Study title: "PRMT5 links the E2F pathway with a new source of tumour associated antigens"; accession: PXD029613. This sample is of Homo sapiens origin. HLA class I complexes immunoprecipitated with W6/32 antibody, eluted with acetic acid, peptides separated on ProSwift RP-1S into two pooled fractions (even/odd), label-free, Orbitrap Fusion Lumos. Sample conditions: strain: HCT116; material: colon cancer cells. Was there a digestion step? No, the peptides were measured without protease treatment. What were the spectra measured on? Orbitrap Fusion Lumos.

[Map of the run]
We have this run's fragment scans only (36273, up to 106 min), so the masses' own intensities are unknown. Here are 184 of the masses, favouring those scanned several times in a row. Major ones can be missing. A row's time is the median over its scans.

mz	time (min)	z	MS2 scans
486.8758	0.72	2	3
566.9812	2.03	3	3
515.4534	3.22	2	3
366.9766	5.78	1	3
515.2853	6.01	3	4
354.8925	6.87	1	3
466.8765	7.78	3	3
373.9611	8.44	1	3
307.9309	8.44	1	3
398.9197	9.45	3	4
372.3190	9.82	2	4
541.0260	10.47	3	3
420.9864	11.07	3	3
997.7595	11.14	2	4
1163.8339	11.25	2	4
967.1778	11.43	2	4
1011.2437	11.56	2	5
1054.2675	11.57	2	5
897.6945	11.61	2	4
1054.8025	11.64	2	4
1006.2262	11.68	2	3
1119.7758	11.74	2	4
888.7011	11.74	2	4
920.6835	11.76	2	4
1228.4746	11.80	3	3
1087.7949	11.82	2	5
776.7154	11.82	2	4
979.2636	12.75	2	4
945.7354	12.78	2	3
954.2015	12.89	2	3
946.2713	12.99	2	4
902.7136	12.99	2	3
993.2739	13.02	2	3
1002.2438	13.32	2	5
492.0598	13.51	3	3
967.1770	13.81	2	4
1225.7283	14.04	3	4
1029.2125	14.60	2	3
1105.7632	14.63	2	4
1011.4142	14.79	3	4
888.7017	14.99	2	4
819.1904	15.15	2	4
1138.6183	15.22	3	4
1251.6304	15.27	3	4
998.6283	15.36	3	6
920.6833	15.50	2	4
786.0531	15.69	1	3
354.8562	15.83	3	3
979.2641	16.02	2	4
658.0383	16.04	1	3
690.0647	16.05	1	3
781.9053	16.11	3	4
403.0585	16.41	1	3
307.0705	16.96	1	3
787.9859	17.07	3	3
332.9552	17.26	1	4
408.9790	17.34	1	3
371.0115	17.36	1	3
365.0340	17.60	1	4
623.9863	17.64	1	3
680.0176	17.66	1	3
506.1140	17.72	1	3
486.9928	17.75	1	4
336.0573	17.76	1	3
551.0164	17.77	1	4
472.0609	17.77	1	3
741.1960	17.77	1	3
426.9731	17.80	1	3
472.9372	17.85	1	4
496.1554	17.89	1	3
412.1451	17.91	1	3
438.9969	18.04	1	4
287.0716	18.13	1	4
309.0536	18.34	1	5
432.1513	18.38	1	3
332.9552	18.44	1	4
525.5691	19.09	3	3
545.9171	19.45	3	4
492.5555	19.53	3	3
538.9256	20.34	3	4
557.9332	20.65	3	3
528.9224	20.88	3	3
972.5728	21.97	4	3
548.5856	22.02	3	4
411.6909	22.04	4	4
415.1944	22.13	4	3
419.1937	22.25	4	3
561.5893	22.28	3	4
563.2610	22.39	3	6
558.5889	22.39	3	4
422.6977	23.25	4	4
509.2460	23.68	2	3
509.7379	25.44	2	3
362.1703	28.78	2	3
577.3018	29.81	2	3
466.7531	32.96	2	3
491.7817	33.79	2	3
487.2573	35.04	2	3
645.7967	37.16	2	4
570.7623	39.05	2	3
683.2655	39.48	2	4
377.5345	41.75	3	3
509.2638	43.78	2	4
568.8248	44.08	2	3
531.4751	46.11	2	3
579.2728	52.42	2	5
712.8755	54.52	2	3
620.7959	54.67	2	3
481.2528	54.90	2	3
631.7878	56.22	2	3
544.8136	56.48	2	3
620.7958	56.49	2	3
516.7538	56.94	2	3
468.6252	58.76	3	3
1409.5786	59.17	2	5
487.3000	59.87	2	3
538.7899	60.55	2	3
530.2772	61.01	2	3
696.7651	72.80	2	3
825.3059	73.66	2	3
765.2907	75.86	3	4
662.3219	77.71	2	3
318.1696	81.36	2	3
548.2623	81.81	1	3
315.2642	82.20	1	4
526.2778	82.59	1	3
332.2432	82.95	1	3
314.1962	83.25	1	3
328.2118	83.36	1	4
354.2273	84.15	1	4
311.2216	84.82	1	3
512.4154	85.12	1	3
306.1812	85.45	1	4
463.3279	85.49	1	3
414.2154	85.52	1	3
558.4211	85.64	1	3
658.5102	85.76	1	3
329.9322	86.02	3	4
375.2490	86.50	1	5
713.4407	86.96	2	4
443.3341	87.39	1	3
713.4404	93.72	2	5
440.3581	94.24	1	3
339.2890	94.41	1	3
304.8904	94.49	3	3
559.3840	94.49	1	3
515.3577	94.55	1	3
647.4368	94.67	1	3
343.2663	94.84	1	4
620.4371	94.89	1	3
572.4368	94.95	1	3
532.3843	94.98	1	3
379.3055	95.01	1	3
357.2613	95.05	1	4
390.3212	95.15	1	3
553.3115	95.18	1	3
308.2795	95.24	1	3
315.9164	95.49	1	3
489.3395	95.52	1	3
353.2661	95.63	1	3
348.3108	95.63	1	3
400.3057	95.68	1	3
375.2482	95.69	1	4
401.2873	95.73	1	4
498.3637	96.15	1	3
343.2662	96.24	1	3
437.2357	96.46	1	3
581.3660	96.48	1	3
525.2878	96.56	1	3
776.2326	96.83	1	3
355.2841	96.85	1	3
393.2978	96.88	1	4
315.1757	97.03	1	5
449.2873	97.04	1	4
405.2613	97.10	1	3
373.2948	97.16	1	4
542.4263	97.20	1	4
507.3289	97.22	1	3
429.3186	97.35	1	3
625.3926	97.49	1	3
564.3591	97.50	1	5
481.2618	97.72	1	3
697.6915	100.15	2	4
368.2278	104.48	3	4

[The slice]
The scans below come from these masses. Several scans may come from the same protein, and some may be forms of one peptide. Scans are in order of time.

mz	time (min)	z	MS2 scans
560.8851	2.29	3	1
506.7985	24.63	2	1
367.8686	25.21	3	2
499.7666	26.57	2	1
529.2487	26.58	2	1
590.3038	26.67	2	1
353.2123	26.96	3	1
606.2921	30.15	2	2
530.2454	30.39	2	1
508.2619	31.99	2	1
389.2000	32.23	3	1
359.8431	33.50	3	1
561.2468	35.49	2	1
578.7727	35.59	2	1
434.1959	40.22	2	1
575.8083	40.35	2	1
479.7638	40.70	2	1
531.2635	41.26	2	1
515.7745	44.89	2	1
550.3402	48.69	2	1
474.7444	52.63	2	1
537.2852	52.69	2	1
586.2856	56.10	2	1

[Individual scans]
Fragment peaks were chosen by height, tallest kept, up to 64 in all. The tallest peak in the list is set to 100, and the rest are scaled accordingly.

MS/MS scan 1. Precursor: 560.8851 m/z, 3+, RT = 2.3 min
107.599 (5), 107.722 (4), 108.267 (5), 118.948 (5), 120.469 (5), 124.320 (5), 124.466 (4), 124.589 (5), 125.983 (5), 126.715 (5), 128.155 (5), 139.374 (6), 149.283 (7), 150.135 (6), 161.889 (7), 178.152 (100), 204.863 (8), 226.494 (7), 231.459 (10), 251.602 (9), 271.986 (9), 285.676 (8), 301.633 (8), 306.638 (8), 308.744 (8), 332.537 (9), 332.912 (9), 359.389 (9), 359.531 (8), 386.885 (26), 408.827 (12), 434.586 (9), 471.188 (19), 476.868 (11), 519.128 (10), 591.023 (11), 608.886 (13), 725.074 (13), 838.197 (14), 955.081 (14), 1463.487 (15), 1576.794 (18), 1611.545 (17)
Best match: unassigned

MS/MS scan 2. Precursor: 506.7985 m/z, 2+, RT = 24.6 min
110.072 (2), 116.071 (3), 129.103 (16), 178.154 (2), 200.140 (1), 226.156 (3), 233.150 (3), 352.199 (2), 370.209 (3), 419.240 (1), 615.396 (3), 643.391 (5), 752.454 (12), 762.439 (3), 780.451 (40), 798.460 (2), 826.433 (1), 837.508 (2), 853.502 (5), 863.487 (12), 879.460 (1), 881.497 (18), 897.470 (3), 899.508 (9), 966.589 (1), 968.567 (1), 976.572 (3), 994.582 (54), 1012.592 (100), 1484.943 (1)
Best match: RTKASVHTL (highly likely, 90%)
Fragment annotation:
1012.592 → prec
780.451 → b7
881.497 → b8
863.487 → b8-H2O
752.454 → a7
853.502 → a8
643.391 → b6
233.150 → y2
615.396 → a6
370.209 → y3
762.439 → b7-H2O
110.072 → Imm-H
352.199 → y3-H2O

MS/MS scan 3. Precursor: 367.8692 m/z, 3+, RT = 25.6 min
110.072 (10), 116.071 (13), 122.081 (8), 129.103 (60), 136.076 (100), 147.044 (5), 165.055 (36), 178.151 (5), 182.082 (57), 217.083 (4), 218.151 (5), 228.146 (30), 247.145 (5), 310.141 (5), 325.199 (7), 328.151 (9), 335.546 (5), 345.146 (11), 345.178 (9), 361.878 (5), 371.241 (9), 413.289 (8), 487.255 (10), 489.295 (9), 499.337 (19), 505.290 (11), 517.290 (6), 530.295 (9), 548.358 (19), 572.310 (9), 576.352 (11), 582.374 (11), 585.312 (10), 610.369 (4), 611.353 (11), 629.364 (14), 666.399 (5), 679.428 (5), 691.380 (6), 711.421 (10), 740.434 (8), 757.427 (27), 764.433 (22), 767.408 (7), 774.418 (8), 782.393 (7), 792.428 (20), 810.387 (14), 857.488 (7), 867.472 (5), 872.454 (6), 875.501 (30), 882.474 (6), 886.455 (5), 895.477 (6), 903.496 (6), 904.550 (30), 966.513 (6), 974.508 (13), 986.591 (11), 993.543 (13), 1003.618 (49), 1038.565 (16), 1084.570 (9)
Best match: KTDGKKVYY (almost certain, 99%)
Fragment annotation:
136.076 → Imm-Y
182.082 → y1
757.427 → y6
345.146 → y2
487.255 → y8²⁺
345.178 → b3
572.310 → y4
530.295 → b5
328.151 → b3-NH3
413.289 → internal GKKV
740.434 → b7-NH3
872.454 → y7
903.496 → b8-NH3

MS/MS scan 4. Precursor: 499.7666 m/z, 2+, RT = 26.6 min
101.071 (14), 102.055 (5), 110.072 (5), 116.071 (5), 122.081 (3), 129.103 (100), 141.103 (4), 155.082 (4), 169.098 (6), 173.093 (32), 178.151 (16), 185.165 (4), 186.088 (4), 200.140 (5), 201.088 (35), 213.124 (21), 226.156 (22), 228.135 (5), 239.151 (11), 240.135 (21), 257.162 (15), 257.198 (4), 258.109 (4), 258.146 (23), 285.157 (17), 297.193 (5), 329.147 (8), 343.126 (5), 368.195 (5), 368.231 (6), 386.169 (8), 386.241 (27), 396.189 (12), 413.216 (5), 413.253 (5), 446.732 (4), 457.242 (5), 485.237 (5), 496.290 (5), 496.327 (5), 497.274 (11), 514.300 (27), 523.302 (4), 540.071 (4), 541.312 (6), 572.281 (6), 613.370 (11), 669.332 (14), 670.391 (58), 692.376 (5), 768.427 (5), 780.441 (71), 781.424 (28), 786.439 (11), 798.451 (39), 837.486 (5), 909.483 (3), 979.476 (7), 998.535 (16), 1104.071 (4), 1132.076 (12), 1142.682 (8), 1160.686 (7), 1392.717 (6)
Best match: AEQGVQKPAA (almost certain, 99%)
Fragment annotation:
670.391 → y7
798.451 → y8
201.088 → b2
173.093 → a2
781.424 → y8-NH3
514.300 → y5
386.241 → y4
258.146 → y3
240.135 → y3-H2O
285.157 → internal QGV
998.535 → prec
101.071 → Imm-Q
613.370 → y6
497.274 → y5-NH3
329.147 → b3
386.169 → b4
368.231 → y4-H2O
485.237 → b5
413.253 → internal GVQK
413.216 → internal QGVQ
297.193 → internal KPA
102.055 → Imm-E
457.242 → a5
446.732 → b9-NH3²⁺
909.483 → b9

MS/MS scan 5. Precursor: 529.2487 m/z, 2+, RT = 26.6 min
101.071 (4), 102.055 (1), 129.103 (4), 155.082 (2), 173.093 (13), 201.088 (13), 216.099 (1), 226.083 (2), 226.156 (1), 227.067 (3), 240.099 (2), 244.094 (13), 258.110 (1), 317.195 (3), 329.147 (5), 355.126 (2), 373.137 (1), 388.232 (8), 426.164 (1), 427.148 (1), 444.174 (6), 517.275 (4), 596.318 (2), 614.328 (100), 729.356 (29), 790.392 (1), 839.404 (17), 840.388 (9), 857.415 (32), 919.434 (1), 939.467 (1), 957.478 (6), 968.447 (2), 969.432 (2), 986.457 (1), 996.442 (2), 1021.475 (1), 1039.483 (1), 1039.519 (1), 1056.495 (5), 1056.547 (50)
Best match: AEQDPEARAA (almost certain, 99%)
Fragment annotation:
614.328 → y6
857.415 → y8
729.356 → y7
839.404 → y8-H2O
173.093 → a2
201.088 → b2
244.094 → internal QD
840.388 → y8-NH3
388.232 → y4
444.174 → b4
329.147 → b3
517.275 → y5
101.071 → Imm-Q
317.195 → y3
355.126 → internal EQD-H2O
968.447 → b9
240.099 → internal EQ-H2O
596.318 → y6-H2O
969.432 → y9-NH3
986.457 → y9
102.055 → Imm-E
258.110 → internal EQ
426.164 → b4-H2O
373.137 → internal EQD
427.148 → b4-NH3
216.099 → internal QD-CO

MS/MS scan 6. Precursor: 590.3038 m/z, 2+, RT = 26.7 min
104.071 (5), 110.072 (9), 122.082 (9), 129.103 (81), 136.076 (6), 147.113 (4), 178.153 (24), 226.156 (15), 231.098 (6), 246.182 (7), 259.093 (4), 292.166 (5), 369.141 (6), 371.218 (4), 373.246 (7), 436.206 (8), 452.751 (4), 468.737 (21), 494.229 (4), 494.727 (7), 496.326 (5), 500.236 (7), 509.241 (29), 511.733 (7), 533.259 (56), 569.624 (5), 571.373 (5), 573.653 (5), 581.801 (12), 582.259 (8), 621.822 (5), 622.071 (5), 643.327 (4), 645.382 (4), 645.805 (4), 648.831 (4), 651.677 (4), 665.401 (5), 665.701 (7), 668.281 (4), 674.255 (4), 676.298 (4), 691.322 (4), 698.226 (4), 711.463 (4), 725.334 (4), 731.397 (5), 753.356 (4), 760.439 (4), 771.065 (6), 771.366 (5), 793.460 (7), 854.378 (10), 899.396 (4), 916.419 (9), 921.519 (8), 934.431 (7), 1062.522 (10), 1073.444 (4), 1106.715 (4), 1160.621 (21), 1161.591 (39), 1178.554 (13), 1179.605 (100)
Best match: EEQQKQYKV (highly likely, 90%)
Fragment annotation:
1179.605 → prec
1062.522 → b8
916.419 → b7-H2O
921.519 → y7
246.182 → y2
934.431 → b7
793.460 → y6
231.098 → a2
369.141 → b3-H2O
136.076 → Imm-Y
665.401 → y5
771.366 → b6
753.356 → b6-H2O
259.093 → b2
452.751 → y7-NH3²⁺

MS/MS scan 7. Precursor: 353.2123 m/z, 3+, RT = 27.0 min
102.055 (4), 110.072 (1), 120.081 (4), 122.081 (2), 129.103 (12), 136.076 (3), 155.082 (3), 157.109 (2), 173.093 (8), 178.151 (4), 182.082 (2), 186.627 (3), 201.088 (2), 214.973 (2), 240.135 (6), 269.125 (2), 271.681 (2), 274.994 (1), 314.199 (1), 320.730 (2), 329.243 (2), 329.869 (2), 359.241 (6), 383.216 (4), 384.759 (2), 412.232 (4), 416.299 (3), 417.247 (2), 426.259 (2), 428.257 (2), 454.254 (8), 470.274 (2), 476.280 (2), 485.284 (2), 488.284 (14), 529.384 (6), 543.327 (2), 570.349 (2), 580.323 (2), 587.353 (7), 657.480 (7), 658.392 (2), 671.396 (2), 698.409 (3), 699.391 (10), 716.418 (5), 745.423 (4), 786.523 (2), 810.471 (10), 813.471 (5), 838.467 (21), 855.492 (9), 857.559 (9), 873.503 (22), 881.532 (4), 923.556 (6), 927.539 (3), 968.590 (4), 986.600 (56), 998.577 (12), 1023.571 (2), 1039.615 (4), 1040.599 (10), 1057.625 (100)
Best match: RRSAVERLA (almost certain, 99%)
Fragment annotation:
1057.625 → prec
838.467 → b7-NH3
488.284 → y4
699.391 → b6
855.492 → b7
454.254 → b4-NH3
587.353 → y5
359.241 → y3
383.216 → b3-NH3
745.423 → y7
102.055 → Imm-E
157.109 → b2²⁺
470.274 → y4-H2O
476.280 → b8-NH3²⁺
671.396 → a6
658.392 → y6
570.349 → b5

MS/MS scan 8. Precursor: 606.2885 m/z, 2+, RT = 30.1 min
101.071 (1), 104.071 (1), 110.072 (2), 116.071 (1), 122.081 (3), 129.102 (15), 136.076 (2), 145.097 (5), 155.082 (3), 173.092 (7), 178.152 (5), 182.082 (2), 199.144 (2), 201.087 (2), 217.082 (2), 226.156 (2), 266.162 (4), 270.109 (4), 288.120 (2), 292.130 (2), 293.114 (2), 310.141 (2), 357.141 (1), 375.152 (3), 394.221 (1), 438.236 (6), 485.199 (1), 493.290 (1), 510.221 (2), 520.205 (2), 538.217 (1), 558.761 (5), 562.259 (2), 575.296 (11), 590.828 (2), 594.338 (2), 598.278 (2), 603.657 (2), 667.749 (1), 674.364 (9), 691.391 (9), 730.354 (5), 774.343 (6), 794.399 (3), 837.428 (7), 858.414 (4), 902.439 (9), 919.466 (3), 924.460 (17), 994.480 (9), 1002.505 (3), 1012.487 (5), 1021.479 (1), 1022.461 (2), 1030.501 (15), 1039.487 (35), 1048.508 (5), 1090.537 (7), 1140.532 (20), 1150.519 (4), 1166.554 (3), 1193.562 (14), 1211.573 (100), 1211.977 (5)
Best match: ATDSYVHKQY (almost certain, 99%)
Fragment annotation:
1211.573 → prec
1039.487 → y8
1140.532 → y9
924.460 → y7
1030.501 → b9
575.296 → y4
902.439 → b8
674.364 → y5
837.428 → y6
173.092 → b2
774.343 → b7
438.236 → y3
145.097 → a2
1012.487 → b9-H2O
270.109 → b3-H2O
266.162 → internal HK
155.082 → b2-H2O
1002.505 → a9
375.152 → b4
292.130 → y2-H2O
310.141 → y2
520.205 → b5-H2O
1022.461 → y8-NH3
136.076 → Imm-Y
293.114 → y2-NH3
110.072 → Imm-H
288.120 → b3
217.082 → internal TD
182.082 → y1
510.221 → a5
562.259 → y9-NH3²⁺
357.141 → b4-H2O
394.221 → internal HKQ
1021.479 → y8-H2O
493.290 → internal VHKQ
538.217 → b5
101.071 → Imm-Q

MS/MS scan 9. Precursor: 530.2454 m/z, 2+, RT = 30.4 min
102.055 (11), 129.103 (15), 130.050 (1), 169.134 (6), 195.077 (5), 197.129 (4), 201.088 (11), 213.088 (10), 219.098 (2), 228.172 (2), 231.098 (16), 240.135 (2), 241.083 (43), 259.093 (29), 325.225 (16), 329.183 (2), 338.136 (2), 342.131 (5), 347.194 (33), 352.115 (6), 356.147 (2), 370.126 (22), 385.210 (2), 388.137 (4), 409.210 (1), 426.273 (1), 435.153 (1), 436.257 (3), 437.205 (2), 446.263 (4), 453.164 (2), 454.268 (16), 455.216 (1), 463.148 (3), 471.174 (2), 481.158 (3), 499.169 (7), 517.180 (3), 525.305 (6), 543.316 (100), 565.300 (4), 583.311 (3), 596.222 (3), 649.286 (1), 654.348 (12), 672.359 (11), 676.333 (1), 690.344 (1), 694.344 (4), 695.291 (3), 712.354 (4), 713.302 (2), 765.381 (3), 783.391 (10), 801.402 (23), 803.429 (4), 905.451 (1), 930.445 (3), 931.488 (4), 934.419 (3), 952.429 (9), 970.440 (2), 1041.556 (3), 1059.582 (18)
Best match: EEEEPVKEA (almost certain, 99%)
Fragment annotation:
543.316 → y5
241.083 → b2-H2O
347.194 → y3
259.093 → b2
801.402 → y7
370.126 → b3-H2O
454.268 → internal EPVK
231.098 → a2
325.225 → internal PVK
654.348 → y6-H2O
102.055 → a1
672.359 → y6
201.088 → y2-H2O
783.391 → y7-H2O
952.429 → b8-H2O
499.169 → b4-H2O
169.134 → internal PV-CO
525.305 → y5-H2O
388.137 → b3
446.263 → y4
197.129 → internal PV
596.222 → b5-H2O
695.291 → b6-H2O
517.180 → b4
930.445 → y8
228.172 → internal VK
219.098 → y2
356.147 → internal EEP
338.136 → internal EEP-H2O
970.440 → b8
713.302 → b6
329.183 → y3-H2O
455.216 → internal EEPV

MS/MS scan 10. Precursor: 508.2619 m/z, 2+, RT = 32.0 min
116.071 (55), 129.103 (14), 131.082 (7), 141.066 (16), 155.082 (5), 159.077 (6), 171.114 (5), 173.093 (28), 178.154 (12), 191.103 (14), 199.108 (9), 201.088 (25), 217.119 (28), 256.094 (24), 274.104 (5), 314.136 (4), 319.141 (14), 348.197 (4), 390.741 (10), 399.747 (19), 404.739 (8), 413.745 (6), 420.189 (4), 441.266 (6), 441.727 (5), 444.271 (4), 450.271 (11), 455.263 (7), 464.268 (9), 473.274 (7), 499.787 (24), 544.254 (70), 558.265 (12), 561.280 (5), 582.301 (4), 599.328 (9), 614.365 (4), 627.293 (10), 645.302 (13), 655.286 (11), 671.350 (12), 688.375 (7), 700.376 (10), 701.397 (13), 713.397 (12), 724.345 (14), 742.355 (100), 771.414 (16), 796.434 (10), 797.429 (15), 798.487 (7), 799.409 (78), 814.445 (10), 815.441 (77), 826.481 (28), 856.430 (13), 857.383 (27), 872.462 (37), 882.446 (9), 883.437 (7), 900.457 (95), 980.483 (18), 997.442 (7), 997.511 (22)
Best match: AENSRLQTP (almost certain, 99%)
Fragment annotation:
900.457 → b8
799.409 → b7
815.441 → y7
116.071 → y1
872.462 → a8
217.119 → y2
173.093 → a2
201.088 → b2
771.414 → a7
797.429 → y7-H2O
701.397 → y6
558.265 → b5
671.350 → b6
199.108 → y2-H2O
882.446 → b8-H2O
883.437 → b8-NH3
441.727 → b8-H2O²⁺
614.365 → y5
Probably co-isolated: GTDPTPQHY, 2+, precursor 508.23. Ions: b2 159.077, b3 274.104, y2 319.141, y4 544.254, y5 645.302, y6 742.355, y7 857.383

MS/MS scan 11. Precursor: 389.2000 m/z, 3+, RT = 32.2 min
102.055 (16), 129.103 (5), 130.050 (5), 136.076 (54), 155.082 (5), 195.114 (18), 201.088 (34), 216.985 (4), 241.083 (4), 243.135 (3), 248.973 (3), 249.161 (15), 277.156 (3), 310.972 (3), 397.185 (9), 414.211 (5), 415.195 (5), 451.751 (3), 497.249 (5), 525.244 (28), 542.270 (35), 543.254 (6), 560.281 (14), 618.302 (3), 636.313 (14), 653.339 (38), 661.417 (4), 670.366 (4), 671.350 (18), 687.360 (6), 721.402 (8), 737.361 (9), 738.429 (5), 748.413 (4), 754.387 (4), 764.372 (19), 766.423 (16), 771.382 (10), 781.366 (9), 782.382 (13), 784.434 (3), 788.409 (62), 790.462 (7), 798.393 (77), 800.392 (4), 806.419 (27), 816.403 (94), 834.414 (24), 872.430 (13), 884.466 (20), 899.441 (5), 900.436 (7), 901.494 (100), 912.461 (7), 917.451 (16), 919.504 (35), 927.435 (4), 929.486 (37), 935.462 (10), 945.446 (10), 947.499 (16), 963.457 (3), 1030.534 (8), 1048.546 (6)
Best match: EERQKYLEA (almost certain, 99%)
Fragment annotation:
816.403 → b6-H2O
136.076 → Imm-Y
653.339 → b5-H2O
929.486 → b7-H2O
919.504 → a7
201.088 → y2-H2O
525.244 → b4-H2O
806.419 → a6
834.414 → b6
671.350 → b5
102.055 → a1
947.499 → b7
397.185 → b3-H2O
543.254 → b4
415.195 → b3
414.211 → internal ERQ
241.083 → b2-H2O

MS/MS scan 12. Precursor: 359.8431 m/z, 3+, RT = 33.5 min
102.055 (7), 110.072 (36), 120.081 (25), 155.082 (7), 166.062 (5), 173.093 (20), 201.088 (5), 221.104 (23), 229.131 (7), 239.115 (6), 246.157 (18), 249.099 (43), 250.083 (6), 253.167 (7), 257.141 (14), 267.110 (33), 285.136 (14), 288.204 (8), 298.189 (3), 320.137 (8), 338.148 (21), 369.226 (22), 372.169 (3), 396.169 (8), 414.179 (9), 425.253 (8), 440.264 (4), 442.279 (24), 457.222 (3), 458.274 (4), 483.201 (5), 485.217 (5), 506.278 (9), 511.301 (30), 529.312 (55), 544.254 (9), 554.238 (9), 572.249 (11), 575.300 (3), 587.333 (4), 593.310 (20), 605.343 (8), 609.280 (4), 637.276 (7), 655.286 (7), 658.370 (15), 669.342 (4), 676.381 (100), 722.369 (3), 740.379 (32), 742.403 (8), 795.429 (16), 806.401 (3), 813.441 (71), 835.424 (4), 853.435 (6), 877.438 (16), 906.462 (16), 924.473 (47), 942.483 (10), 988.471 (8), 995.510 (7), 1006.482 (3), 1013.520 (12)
Best match: AEHFSM(+15.99)IRA (almost certain, 99%)
Fragment annotation:
676.381 → y6-CH4SO
813.441 → y7-CH4SO
529.312 → y5-CH4SO
924.473 → b8-CH4SO
110.072 → Imm-H
740.379 → y6
120.081 → Imm-F
442.279 → y4-CH4SO
338.148 → b3
173.093 → a2
593.310 → y5
246.157 → y2
877.438 → y7
572.249 → b5
942.483 → y8-CH4SO
554.238 → b5-H2O
544.254 → a5
414.179 → internal EHF
506.278 → y4
988.471 → b8
320.137 → b3-H2O
396.169 → internal EHF-H2O
655.286 → b6-CH4SO
102.055 → Imm-E
229.131 → y2-NH3
485.217 → b4
201.088 → b2
1006.482 → y8
372.169 → internal HFS
722.369 → y6-H2O
457.222 → a4
575.300 → y5-H2O

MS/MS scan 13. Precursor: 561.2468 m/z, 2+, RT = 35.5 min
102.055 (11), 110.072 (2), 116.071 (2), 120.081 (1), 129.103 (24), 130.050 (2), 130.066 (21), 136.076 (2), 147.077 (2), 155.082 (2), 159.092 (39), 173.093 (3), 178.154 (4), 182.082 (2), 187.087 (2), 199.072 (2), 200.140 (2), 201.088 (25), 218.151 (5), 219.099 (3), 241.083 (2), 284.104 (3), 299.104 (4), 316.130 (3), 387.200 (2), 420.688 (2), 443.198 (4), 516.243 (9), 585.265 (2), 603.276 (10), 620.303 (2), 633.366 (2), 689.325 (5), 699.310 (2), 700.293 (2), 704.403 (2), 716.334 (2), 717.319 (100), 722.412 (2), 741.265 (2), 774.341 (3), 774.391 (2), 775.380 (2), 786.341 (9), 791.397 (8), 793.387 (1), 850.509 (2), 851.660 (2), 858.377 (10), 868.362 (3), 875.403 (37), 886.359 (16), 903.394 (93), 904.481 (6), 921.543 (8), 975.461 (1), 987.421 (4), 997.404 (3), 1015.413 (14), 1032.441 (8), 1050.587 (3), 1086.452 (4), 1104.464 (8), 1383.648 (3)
Best match: RETESNWEA (almost certain, 99%)
Fragment annotation:
717.319 → b6
903.394 → b7
159.092 → Imm-W
875.403 → a7
201.088 → y2-H2O
1015.413 → b8-NH3
102.055 → Imm-E
603.276 → b5
516.243 → b4
1032.441 → b8
689.325 → a6
443.198 → b7-H2O²⁺
316.130 → internal WE
219.099 → y2
387.200 → b3
699.310 → b6-H2O
700.293 → b6-NH3
585.265 → b5-H2O

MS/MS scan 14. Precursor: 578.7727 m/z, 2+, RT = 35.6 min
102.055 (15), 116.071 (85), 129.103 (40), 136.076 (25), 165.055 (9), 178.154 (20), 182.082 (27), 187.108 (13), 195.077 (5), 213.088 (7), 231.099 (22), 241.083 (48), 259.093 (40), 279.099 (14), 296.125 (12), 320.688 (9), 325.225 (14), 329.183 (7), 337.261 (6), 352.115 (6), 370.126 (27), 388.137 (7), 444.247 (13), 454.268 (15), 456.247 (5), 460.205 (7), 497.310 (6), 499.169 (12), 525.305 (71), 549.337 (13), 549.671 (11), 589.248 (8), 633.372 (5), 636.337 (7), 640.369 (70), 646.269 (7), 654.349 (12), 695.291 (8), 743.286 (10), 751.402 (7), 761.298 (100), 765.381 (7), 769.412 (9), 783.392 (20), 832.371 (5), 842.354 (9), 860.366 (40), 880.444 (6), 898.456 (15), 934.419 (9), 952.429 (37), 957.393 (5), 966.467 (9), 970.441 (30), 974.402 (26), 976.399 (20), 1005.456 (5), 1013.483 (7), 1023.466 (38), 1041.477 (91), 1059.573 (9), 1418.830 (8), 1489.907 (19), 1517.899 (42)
Relative to scan 9, this peptide measures about 97.05 Da heavier. The peaks in common include that scan's b2, b3 and b8. Moved by the same mass: scan 9's y3 to 444.247 (y4 here), y5 to 640.369 (y6 here), y6 to 769.412 (y7 here), y7 to 898.456 (y8 here).
Best match: EEEEPVKEAP (almost certain, 99%)
Fragment annotation:
1041.477 → b9
116.071 → y1
525.305 → y5-H2O
640.369 → y6
241.083 → b2-H2O
259.093 → b2
1023.466 → b9-H2O
952.429 → b8-H2O
970.441 → b8
370.126 → b3-H2O
231.099 → a2
898.456 → y8
102.055 → a1
454.268 → internal EPVK
325.225 → internal PVK
444.247 → y4
187.108 → y2
499.169 → b4-H2O
769.412 → y7
320.688 → y6²⁺
695.291 → b6-H2O
751.402 → y7-H2O
329.183 → internal KEA
388.137 → b3
1013.483 → a9
880.444 → y8-H2O
Probably co-isolated: KTDDEGDVNY, 2+, precursor 578.24. Ions: y1 182.082, y2 296.125, b4 460.205, b5 589.248, b6 646.269, b7 761.298, b8 860.366

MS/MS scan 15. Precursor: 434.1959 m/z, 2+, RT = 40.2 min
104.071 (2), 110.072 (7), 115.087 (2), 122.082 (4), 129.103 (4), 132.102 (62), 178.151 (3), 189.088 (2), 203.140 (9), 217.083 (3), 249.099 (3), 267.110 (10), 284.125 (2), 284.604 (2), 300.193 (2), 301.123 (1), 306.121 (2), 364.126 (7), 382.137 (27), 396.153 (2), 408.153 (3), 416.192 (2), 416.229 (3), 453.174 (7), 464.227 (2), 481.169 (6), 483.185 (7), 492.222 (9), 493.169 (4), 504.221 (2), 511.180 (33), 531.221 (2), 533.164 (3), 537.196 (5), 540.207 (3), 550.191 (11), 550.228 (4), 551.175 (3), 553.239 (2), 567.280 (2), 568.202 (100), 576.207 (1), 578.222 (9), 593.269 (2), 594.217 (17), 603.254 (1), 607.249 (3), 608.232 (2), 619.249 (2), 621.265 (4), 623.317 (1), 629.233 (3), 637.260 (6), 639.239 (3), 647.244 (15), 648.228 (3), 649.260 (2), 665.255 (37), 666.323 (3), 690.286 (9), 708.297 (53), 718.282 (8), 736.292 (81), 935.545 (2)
Best match: DEHEGPAL (almost certain, 99%)
Fragment annotation:
568.202 → b5
736.292 → b7
132.102 → y1
708.297 → a7
665.255 → b6
511.180 → b4
382.137 → b3
647.244 → b6-H2O
550.191 → b5-H2O
267.110 → internal EH
203.140 → y2
718.282 → b7-H2O
110.072 → Imm-H
453.174 → internal EHEG
483.185 → a4
364.126 → b3-H2O
637.260 → a6
493.169 → b4-H2O
540.207 → a5
249.099 → internal EH-H2O
217.083 → a2
300.193 → y3
284.604 → b5²⁺
284.125 → internal EGP
396.153 → internal EHE
623.317 → y6

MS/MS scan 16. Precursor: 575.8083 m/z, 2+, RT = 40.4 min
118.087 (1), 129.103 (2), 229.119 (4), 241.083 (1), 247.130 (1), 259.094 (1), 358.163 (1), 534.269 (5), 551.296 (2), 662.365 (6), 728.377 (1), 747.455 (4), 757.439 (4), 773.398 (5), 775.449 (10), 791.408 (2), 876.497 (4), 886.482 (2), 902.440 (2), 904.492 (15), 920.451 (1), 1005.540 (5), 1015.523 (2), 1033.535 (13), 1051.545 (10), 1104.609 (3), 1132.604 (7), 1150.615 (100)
Best match: RTFEKIEEV (almost certain, 99%)
Fragment annotation:
1150.615 → prec
904.492 → b7
1033.535 → b8
775.449 → b6
662.365 → b5
1005.540 → a8
534.269 → b4
757.439 → b6-H2O
229.119 → y2-H2O
747.455 → a6
876.497 → a7
886.482 → b7-H2O
1015.523 → b8-H2O
358.163 → y3-H2O
118.087 → y1
247.130 → y2

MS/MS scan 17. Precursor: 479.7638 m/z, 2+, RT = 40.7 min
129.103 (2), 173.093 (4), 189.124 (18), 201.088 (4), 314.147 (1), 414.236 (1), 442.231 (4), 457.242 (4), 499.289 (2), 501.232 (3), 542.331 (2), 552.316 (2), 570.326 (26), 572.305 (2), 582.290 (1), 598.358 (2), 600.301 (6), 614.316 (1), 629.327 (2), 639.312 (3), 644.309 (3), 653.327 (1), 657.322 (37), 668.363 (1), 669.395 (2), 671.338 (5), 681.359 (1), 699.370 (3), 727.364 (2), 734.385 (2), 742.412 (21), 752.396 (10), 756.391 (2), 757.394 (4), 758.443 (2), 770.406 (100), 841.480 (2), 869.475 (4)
Best match: AEKGDVGLVA (almost certain, 99%)
Fragment annotation:
770.406 → b8
657.322 → b7
742.412 → a8
189.124 → y2
752.396 → b8-H2O
600.301 → b6
201.088 → b2
869.475 → b9
173.093 → a2
501.232 → b5
639.312 → b7-H2O
629.327 → a7
841.480 → a9
758.443 → y8
572.305 → a6
582.290 → b6-H2O

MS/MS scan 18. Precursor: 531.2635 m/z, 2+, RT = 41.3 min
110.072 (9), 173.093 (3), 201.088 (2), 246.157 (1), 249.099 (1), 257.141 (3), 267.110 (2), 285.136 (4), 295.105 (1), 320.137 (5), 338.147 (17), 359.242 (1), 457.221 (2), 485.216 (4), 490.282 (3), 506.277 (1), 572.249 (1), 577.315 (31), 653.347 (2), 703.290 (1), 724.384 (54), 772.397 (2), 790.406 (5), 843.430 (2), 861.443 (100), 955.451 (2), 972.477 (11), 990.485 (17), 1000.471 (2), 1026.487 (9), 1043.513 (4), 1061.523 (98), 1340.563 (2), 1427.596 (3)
Relative to scan 12, the neutral mass is about 16.00 Da lighter. Recurring here: that scan's b2, b3, b4, b5 and y2. Moved by the same mass: scan 12's b8 to 972.477, y4 to 490.282, y5 to 577.315, y6 to 724.384, y7 to 861.443.
Best match: AEHFSMIRA (almost certain, 99%)
Fragment annotation:
861.443 → y7
1061.523 → prec
724.384 → y6
577.315 → y5
338.147 → b3
990.485 → y8
972.477 → b8
110.072 → Imm-H
320.137 → b3-H2O
285.136 → internal HF
485.216 → b4
490.282 → y4
173.093 → a2
257.141 → internal HF-CO
843.430 → y7-H2O
457.221 → a4
267.110 → internal EH
201.088 → b2
955.451 → b8-NH3
359.242 → y3
572.249 → b5
246.157 → y2
249.099 → internal EH-H2O
703.290 → b6

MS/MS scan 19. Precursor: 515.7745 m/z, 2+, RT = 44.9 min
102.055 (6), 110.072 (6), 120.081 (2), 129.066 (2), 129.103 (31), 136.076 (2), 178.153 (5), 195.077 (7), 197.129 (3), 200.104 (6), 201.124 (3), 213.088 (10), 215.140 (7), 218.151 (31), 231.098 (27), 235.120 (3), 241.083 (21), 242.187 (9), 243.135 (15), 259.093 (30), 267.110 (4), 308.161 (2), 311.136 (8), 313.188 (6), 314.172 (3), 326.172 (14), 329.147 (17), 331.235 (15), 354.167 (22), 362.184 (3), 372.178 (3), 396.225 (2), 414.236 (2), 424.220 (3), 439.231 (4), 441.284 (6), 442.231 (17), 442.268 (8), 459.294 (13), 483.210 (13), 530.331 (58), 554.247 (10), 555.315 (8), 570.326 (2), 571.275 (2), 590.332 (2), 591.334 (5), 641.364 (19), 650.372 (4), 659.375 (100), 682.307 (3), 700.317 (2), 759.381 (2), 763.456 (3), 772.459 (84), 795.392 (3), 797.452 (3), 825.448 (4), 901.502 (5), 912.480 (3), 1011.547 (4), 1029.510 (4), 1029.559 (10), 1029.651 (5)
Best match: EEIEAQIKA (almost certain, 99%)
Fragment annotation:
659.375 → y6
772.459 → y7
530.331 → y5
218.151 → y2
259.093 → b2
231.098 → a2
354.167 → b3-H2O
241.083 → b2-H2O
641.364 → y6-H2O
442.231 → internal IEAQ
329.147 → internal EAQ
331.235 → y3
243.135 → internal EI
483.210 → b4-H2O
459.294 → y4
554.247 → b5-H2O
242.187 → internal IK
442.268 → y4-NH3
311.136 → internal EAQ-H2O
215.140 → internal EI-CO
313.188 → internal AQI
200.104 → internal AQ
102.055 → a1
441.284 → y4-H2O
901.502 → y8
314.172 → internal IEA
201.124 → y2-NH3
372.178 → b3
682.307 → b6-H2O
795.392 → b7-H2O
700.317 → b6

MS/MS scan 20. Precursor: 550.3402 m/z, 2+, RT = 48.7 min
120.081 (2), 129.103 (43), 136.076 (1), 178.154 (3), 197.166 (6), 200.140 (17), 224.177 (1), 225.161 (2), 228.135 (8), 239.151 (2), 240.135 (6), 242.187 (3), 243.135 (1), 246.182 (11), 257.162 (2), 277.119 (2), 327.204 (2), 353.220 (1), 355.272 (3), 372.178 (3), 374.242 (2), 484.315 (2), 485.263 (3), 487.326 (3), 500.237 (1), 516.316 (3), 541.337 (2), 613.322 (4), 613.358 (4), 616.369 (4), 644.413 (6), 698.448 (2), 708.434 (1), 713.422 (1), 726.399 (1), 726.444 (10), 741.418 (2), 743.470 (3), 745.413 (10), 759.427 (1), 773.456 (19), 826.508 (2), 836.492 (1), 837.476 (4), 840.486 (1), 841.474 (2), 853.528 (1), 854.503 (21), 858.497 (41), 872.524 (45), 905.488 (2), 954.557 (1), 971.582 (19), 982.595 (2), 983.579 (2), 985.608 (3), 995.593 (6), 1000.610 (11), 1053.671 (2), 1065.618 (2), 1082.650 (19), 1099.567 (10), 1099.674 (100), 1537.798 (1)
Best match: KILEELQKV (almost certain, 99%)
Fragment annotation:
1099.674 → prec
858.497 → y7
854.503 → b7
971.582 → y8
246.182 → y2
726.444 → b6
745.413 → y6
613.358 → b5
837.476 → b7-NH3
616.369 → y5
242.187 → b2
372.178 → internal LEE
485.263 → internal ILEE
355.272 → b3
487.326 → y4
541.337 → prec-H2O²⁺
374.242 → y3
484.315 → b4
982.595 → b8
698.448 → a6
826.508 → a7
841.474 → y7-NH3
225.161 → b2-NH3
836.492 → b7-H2O
500.237 → internal EELQ
224.177 → b2-H2O
840.486 → y7-H2O
708.434 → b6-H2O
954.557 → y8-NH3
Probably co-isolated: NIVERLKEV, 2+, precursor 550.33. Ions: b2 228.135, b3 327.204, y5 644.413, y6 773.456, b7 853.528, y7 872.524, y8 985.608

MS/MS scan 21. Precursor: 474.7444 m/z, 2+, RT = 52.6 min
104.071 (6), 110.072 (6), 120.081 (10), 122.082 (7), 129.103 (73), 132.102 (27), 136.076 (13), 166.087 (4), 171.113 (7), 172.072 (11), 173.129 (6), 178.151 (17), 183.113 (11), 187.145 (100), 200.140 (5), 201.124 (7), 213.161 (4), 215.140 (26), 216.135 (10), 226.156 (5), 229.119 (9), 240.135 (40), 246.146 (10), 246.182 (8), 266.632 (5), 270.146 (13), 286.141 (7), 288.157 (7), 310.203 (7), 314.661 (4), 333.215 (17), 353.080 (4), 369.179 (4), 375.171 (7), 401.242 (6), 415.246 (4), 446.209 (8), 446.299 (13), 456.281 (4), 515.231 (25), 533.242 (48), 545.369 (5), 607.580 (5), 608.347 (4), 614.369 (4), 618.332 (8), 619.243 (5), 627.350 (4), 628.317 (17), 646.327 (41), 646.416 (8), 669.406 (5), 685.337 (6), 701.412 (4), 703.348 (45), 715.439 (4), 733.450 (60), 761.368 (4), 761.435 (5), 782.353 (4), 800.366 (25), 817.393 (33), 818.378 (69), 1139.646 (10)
Best match: KMDASLGNL (almost certain, 99%)
Fragment annotation:
533.242 → b5
703.348 → b7
646.327 → b6
817.393 → b8
132.102 → y1
800.366 → b8-NH3
515.231 → b5-H2O
628.317 → b6-H2O
246.146 → y2
229.119 → y2-NH3
618.332 → a6
446.209 → b4
375.171 → b3
286.141 → y3-NH3
685.337 → b7-H2O
314.661 → b6-H2O²⁺

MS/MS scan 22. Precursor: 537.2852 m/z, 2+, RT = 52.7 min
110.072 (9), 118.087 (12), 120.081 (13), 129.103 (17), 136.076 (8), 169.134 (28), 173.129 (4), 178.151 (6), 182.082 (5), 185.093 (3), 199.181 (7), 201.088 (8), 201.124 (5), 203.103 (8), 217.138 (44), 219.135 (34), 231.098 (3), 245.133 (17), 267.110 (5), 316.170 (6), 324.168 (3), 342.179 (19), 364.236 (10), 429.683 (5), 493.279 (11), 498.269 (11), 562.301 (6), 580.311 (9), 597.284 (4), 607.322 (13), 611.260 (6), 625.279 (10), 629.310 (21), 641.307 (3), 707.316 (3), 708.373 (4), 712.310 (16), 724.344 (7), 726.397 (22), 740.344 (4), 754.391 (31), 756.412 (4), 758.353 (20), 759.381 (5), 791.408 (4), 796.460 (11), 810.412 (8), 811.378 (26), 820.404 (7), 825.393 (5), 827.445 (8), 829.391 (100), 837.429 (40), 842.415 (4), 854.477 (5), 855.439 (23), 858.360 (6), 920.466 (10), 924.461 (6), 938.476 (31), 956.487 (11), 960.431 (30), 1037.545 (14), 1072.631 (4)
Best match: ILHENFTTV (almost certain, 99%)
Fragment annotation:
829.391 → y7-H2O
837.429 → b7-H2O
219.135 → y2
754.391 → b6
938.476 → b8-H2O
855.439 → b7
726.397 → a6
607.322 → b5
120.081 → Imm-F
118.087 → y1
493.279 → b4
956.487 → b8
364.236 → b3
110.072 → Imm-H
827.445 → a7
203.103 → internal TT
199.181 → a2
201.124 → y2-H2O
267.110 → internal HE
185.093 → internal TT-H2O

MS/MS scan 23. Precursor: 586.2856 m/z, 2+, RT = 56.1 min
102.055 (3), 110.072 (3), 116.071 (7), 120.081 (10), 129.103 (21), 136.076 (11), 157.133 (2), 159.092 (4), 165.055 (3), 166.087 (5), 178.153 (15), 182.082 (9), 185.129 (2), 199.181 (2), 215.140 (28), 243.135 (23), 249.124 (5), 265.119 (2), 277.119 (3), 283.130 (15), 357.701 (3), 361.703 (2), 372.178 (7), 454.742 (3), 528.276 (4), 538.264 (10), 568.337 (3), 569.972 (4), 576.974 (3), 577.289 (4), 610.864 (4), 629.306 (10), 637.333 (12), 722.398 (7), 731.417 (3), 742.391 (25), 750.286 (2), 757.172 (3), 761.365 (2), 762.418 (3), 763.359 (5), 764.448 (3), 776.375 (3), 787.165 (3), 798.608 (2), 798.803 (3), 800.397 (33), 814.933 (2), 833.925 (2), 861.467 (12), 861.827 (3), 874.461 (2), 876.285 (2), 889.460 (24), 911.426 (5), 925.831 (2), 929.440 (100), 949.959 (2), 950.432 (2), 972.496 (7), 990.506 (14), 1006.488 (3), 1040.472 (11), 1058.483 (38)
Best match: LEEYVRESF (almost certain, 99%)
Fragment annotation:
929.440 → y7
1058.483 → y8
800.397 → y6
215.140 → a2
243.135 → b2
637.333 → y5
136.076 → Imm-Y
1040.472 → y8-H2O
120.081 → Imm-F
538.264 → y4
372.178 → b3
166.087 → y1
911.426 → y7-H2O
102.055 → Imm-E
1006.488 → b8
Probably co-isolated: KTDHFIFTY, 2+, precursor 586.29. Ions: y1 182.082, y2 283.130, b5 629.306, b6 742.391, b7 889.460, b8 990.506

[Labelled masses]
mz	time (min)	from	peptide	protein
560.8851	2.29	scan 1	no label	-
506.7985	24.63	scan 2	RTKASVHTL	PLRG1
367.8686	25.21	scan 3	KTDGKKVYY	CAPN7
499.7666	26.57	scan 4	AEQGVQKPAA	CABIN1
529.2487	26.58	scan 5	AEQDPEARAA	NAPRT
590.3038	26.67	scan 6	EEQQKQYKV	UBTF
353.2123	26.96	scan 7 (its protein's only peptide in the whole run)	RRSAVERLA	FAM110C (rests on one peptide)
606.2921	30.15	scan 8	ATDSYVHKQY	PLRG1
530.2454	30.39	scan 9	EEEEPVKEA	NCL
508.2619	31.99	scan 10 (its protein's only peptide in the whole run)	AENSRLQTP	NES (rests on one peptide)
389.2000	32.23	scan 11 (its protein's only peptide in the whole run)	EERQKYLEA	OLA1 (rests on one peptide)
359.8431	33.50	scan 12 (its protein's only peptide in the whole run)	AEHFSM(+15.99)IRA	MEX3A (or a close relative) (rests on one peptide)
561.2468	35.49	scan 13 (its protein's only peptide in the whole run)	RETESNWEA	CDC42BPG (rests on one peptide)
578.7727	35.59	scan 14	EEEEPVKEAP	NCL
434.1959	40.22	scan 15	DEHEGPAL	PSMB2
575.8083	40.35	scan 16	RTFEKIEEV	LIG1
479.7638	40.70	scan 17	AEKGDVGLVA	LIG1
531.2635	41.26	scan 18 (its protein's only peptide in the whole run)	AEHFSMIRA	MEX3A (or a close relative) (rests on one peptide)
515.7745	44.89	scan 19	EEIEAQIKA	PSMD9
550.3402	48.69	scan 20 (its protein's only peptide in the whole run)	KILEELQKV	ANKRD17 (rests on one peptide)
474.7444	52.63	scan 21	KMDASLGNL	FAM3C
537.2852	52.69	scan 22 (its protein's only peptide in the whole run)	ILHENFTTV	DYNC1LI2 (rests on one peptide)
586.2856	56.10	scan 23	LEEYVRESF	BAG6

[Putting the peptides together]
- Scans 2 and 8: 2 peptides of Pleiotropic regulator 1 (PLRG1, O43660). These scans cover residues 73-82 and 318-326 of its 514 residues.
- Scans 9 and 14: 2 peptides of Nucleolin (NCL, P19338). These scans cover residues 268-277 of its 710 residues.
- Scans 16 and 17: 2 peptides of DNA ligase 1 (LIG1, P18858). These scans cover residues 294-302 and 374-383 of its 919 residues.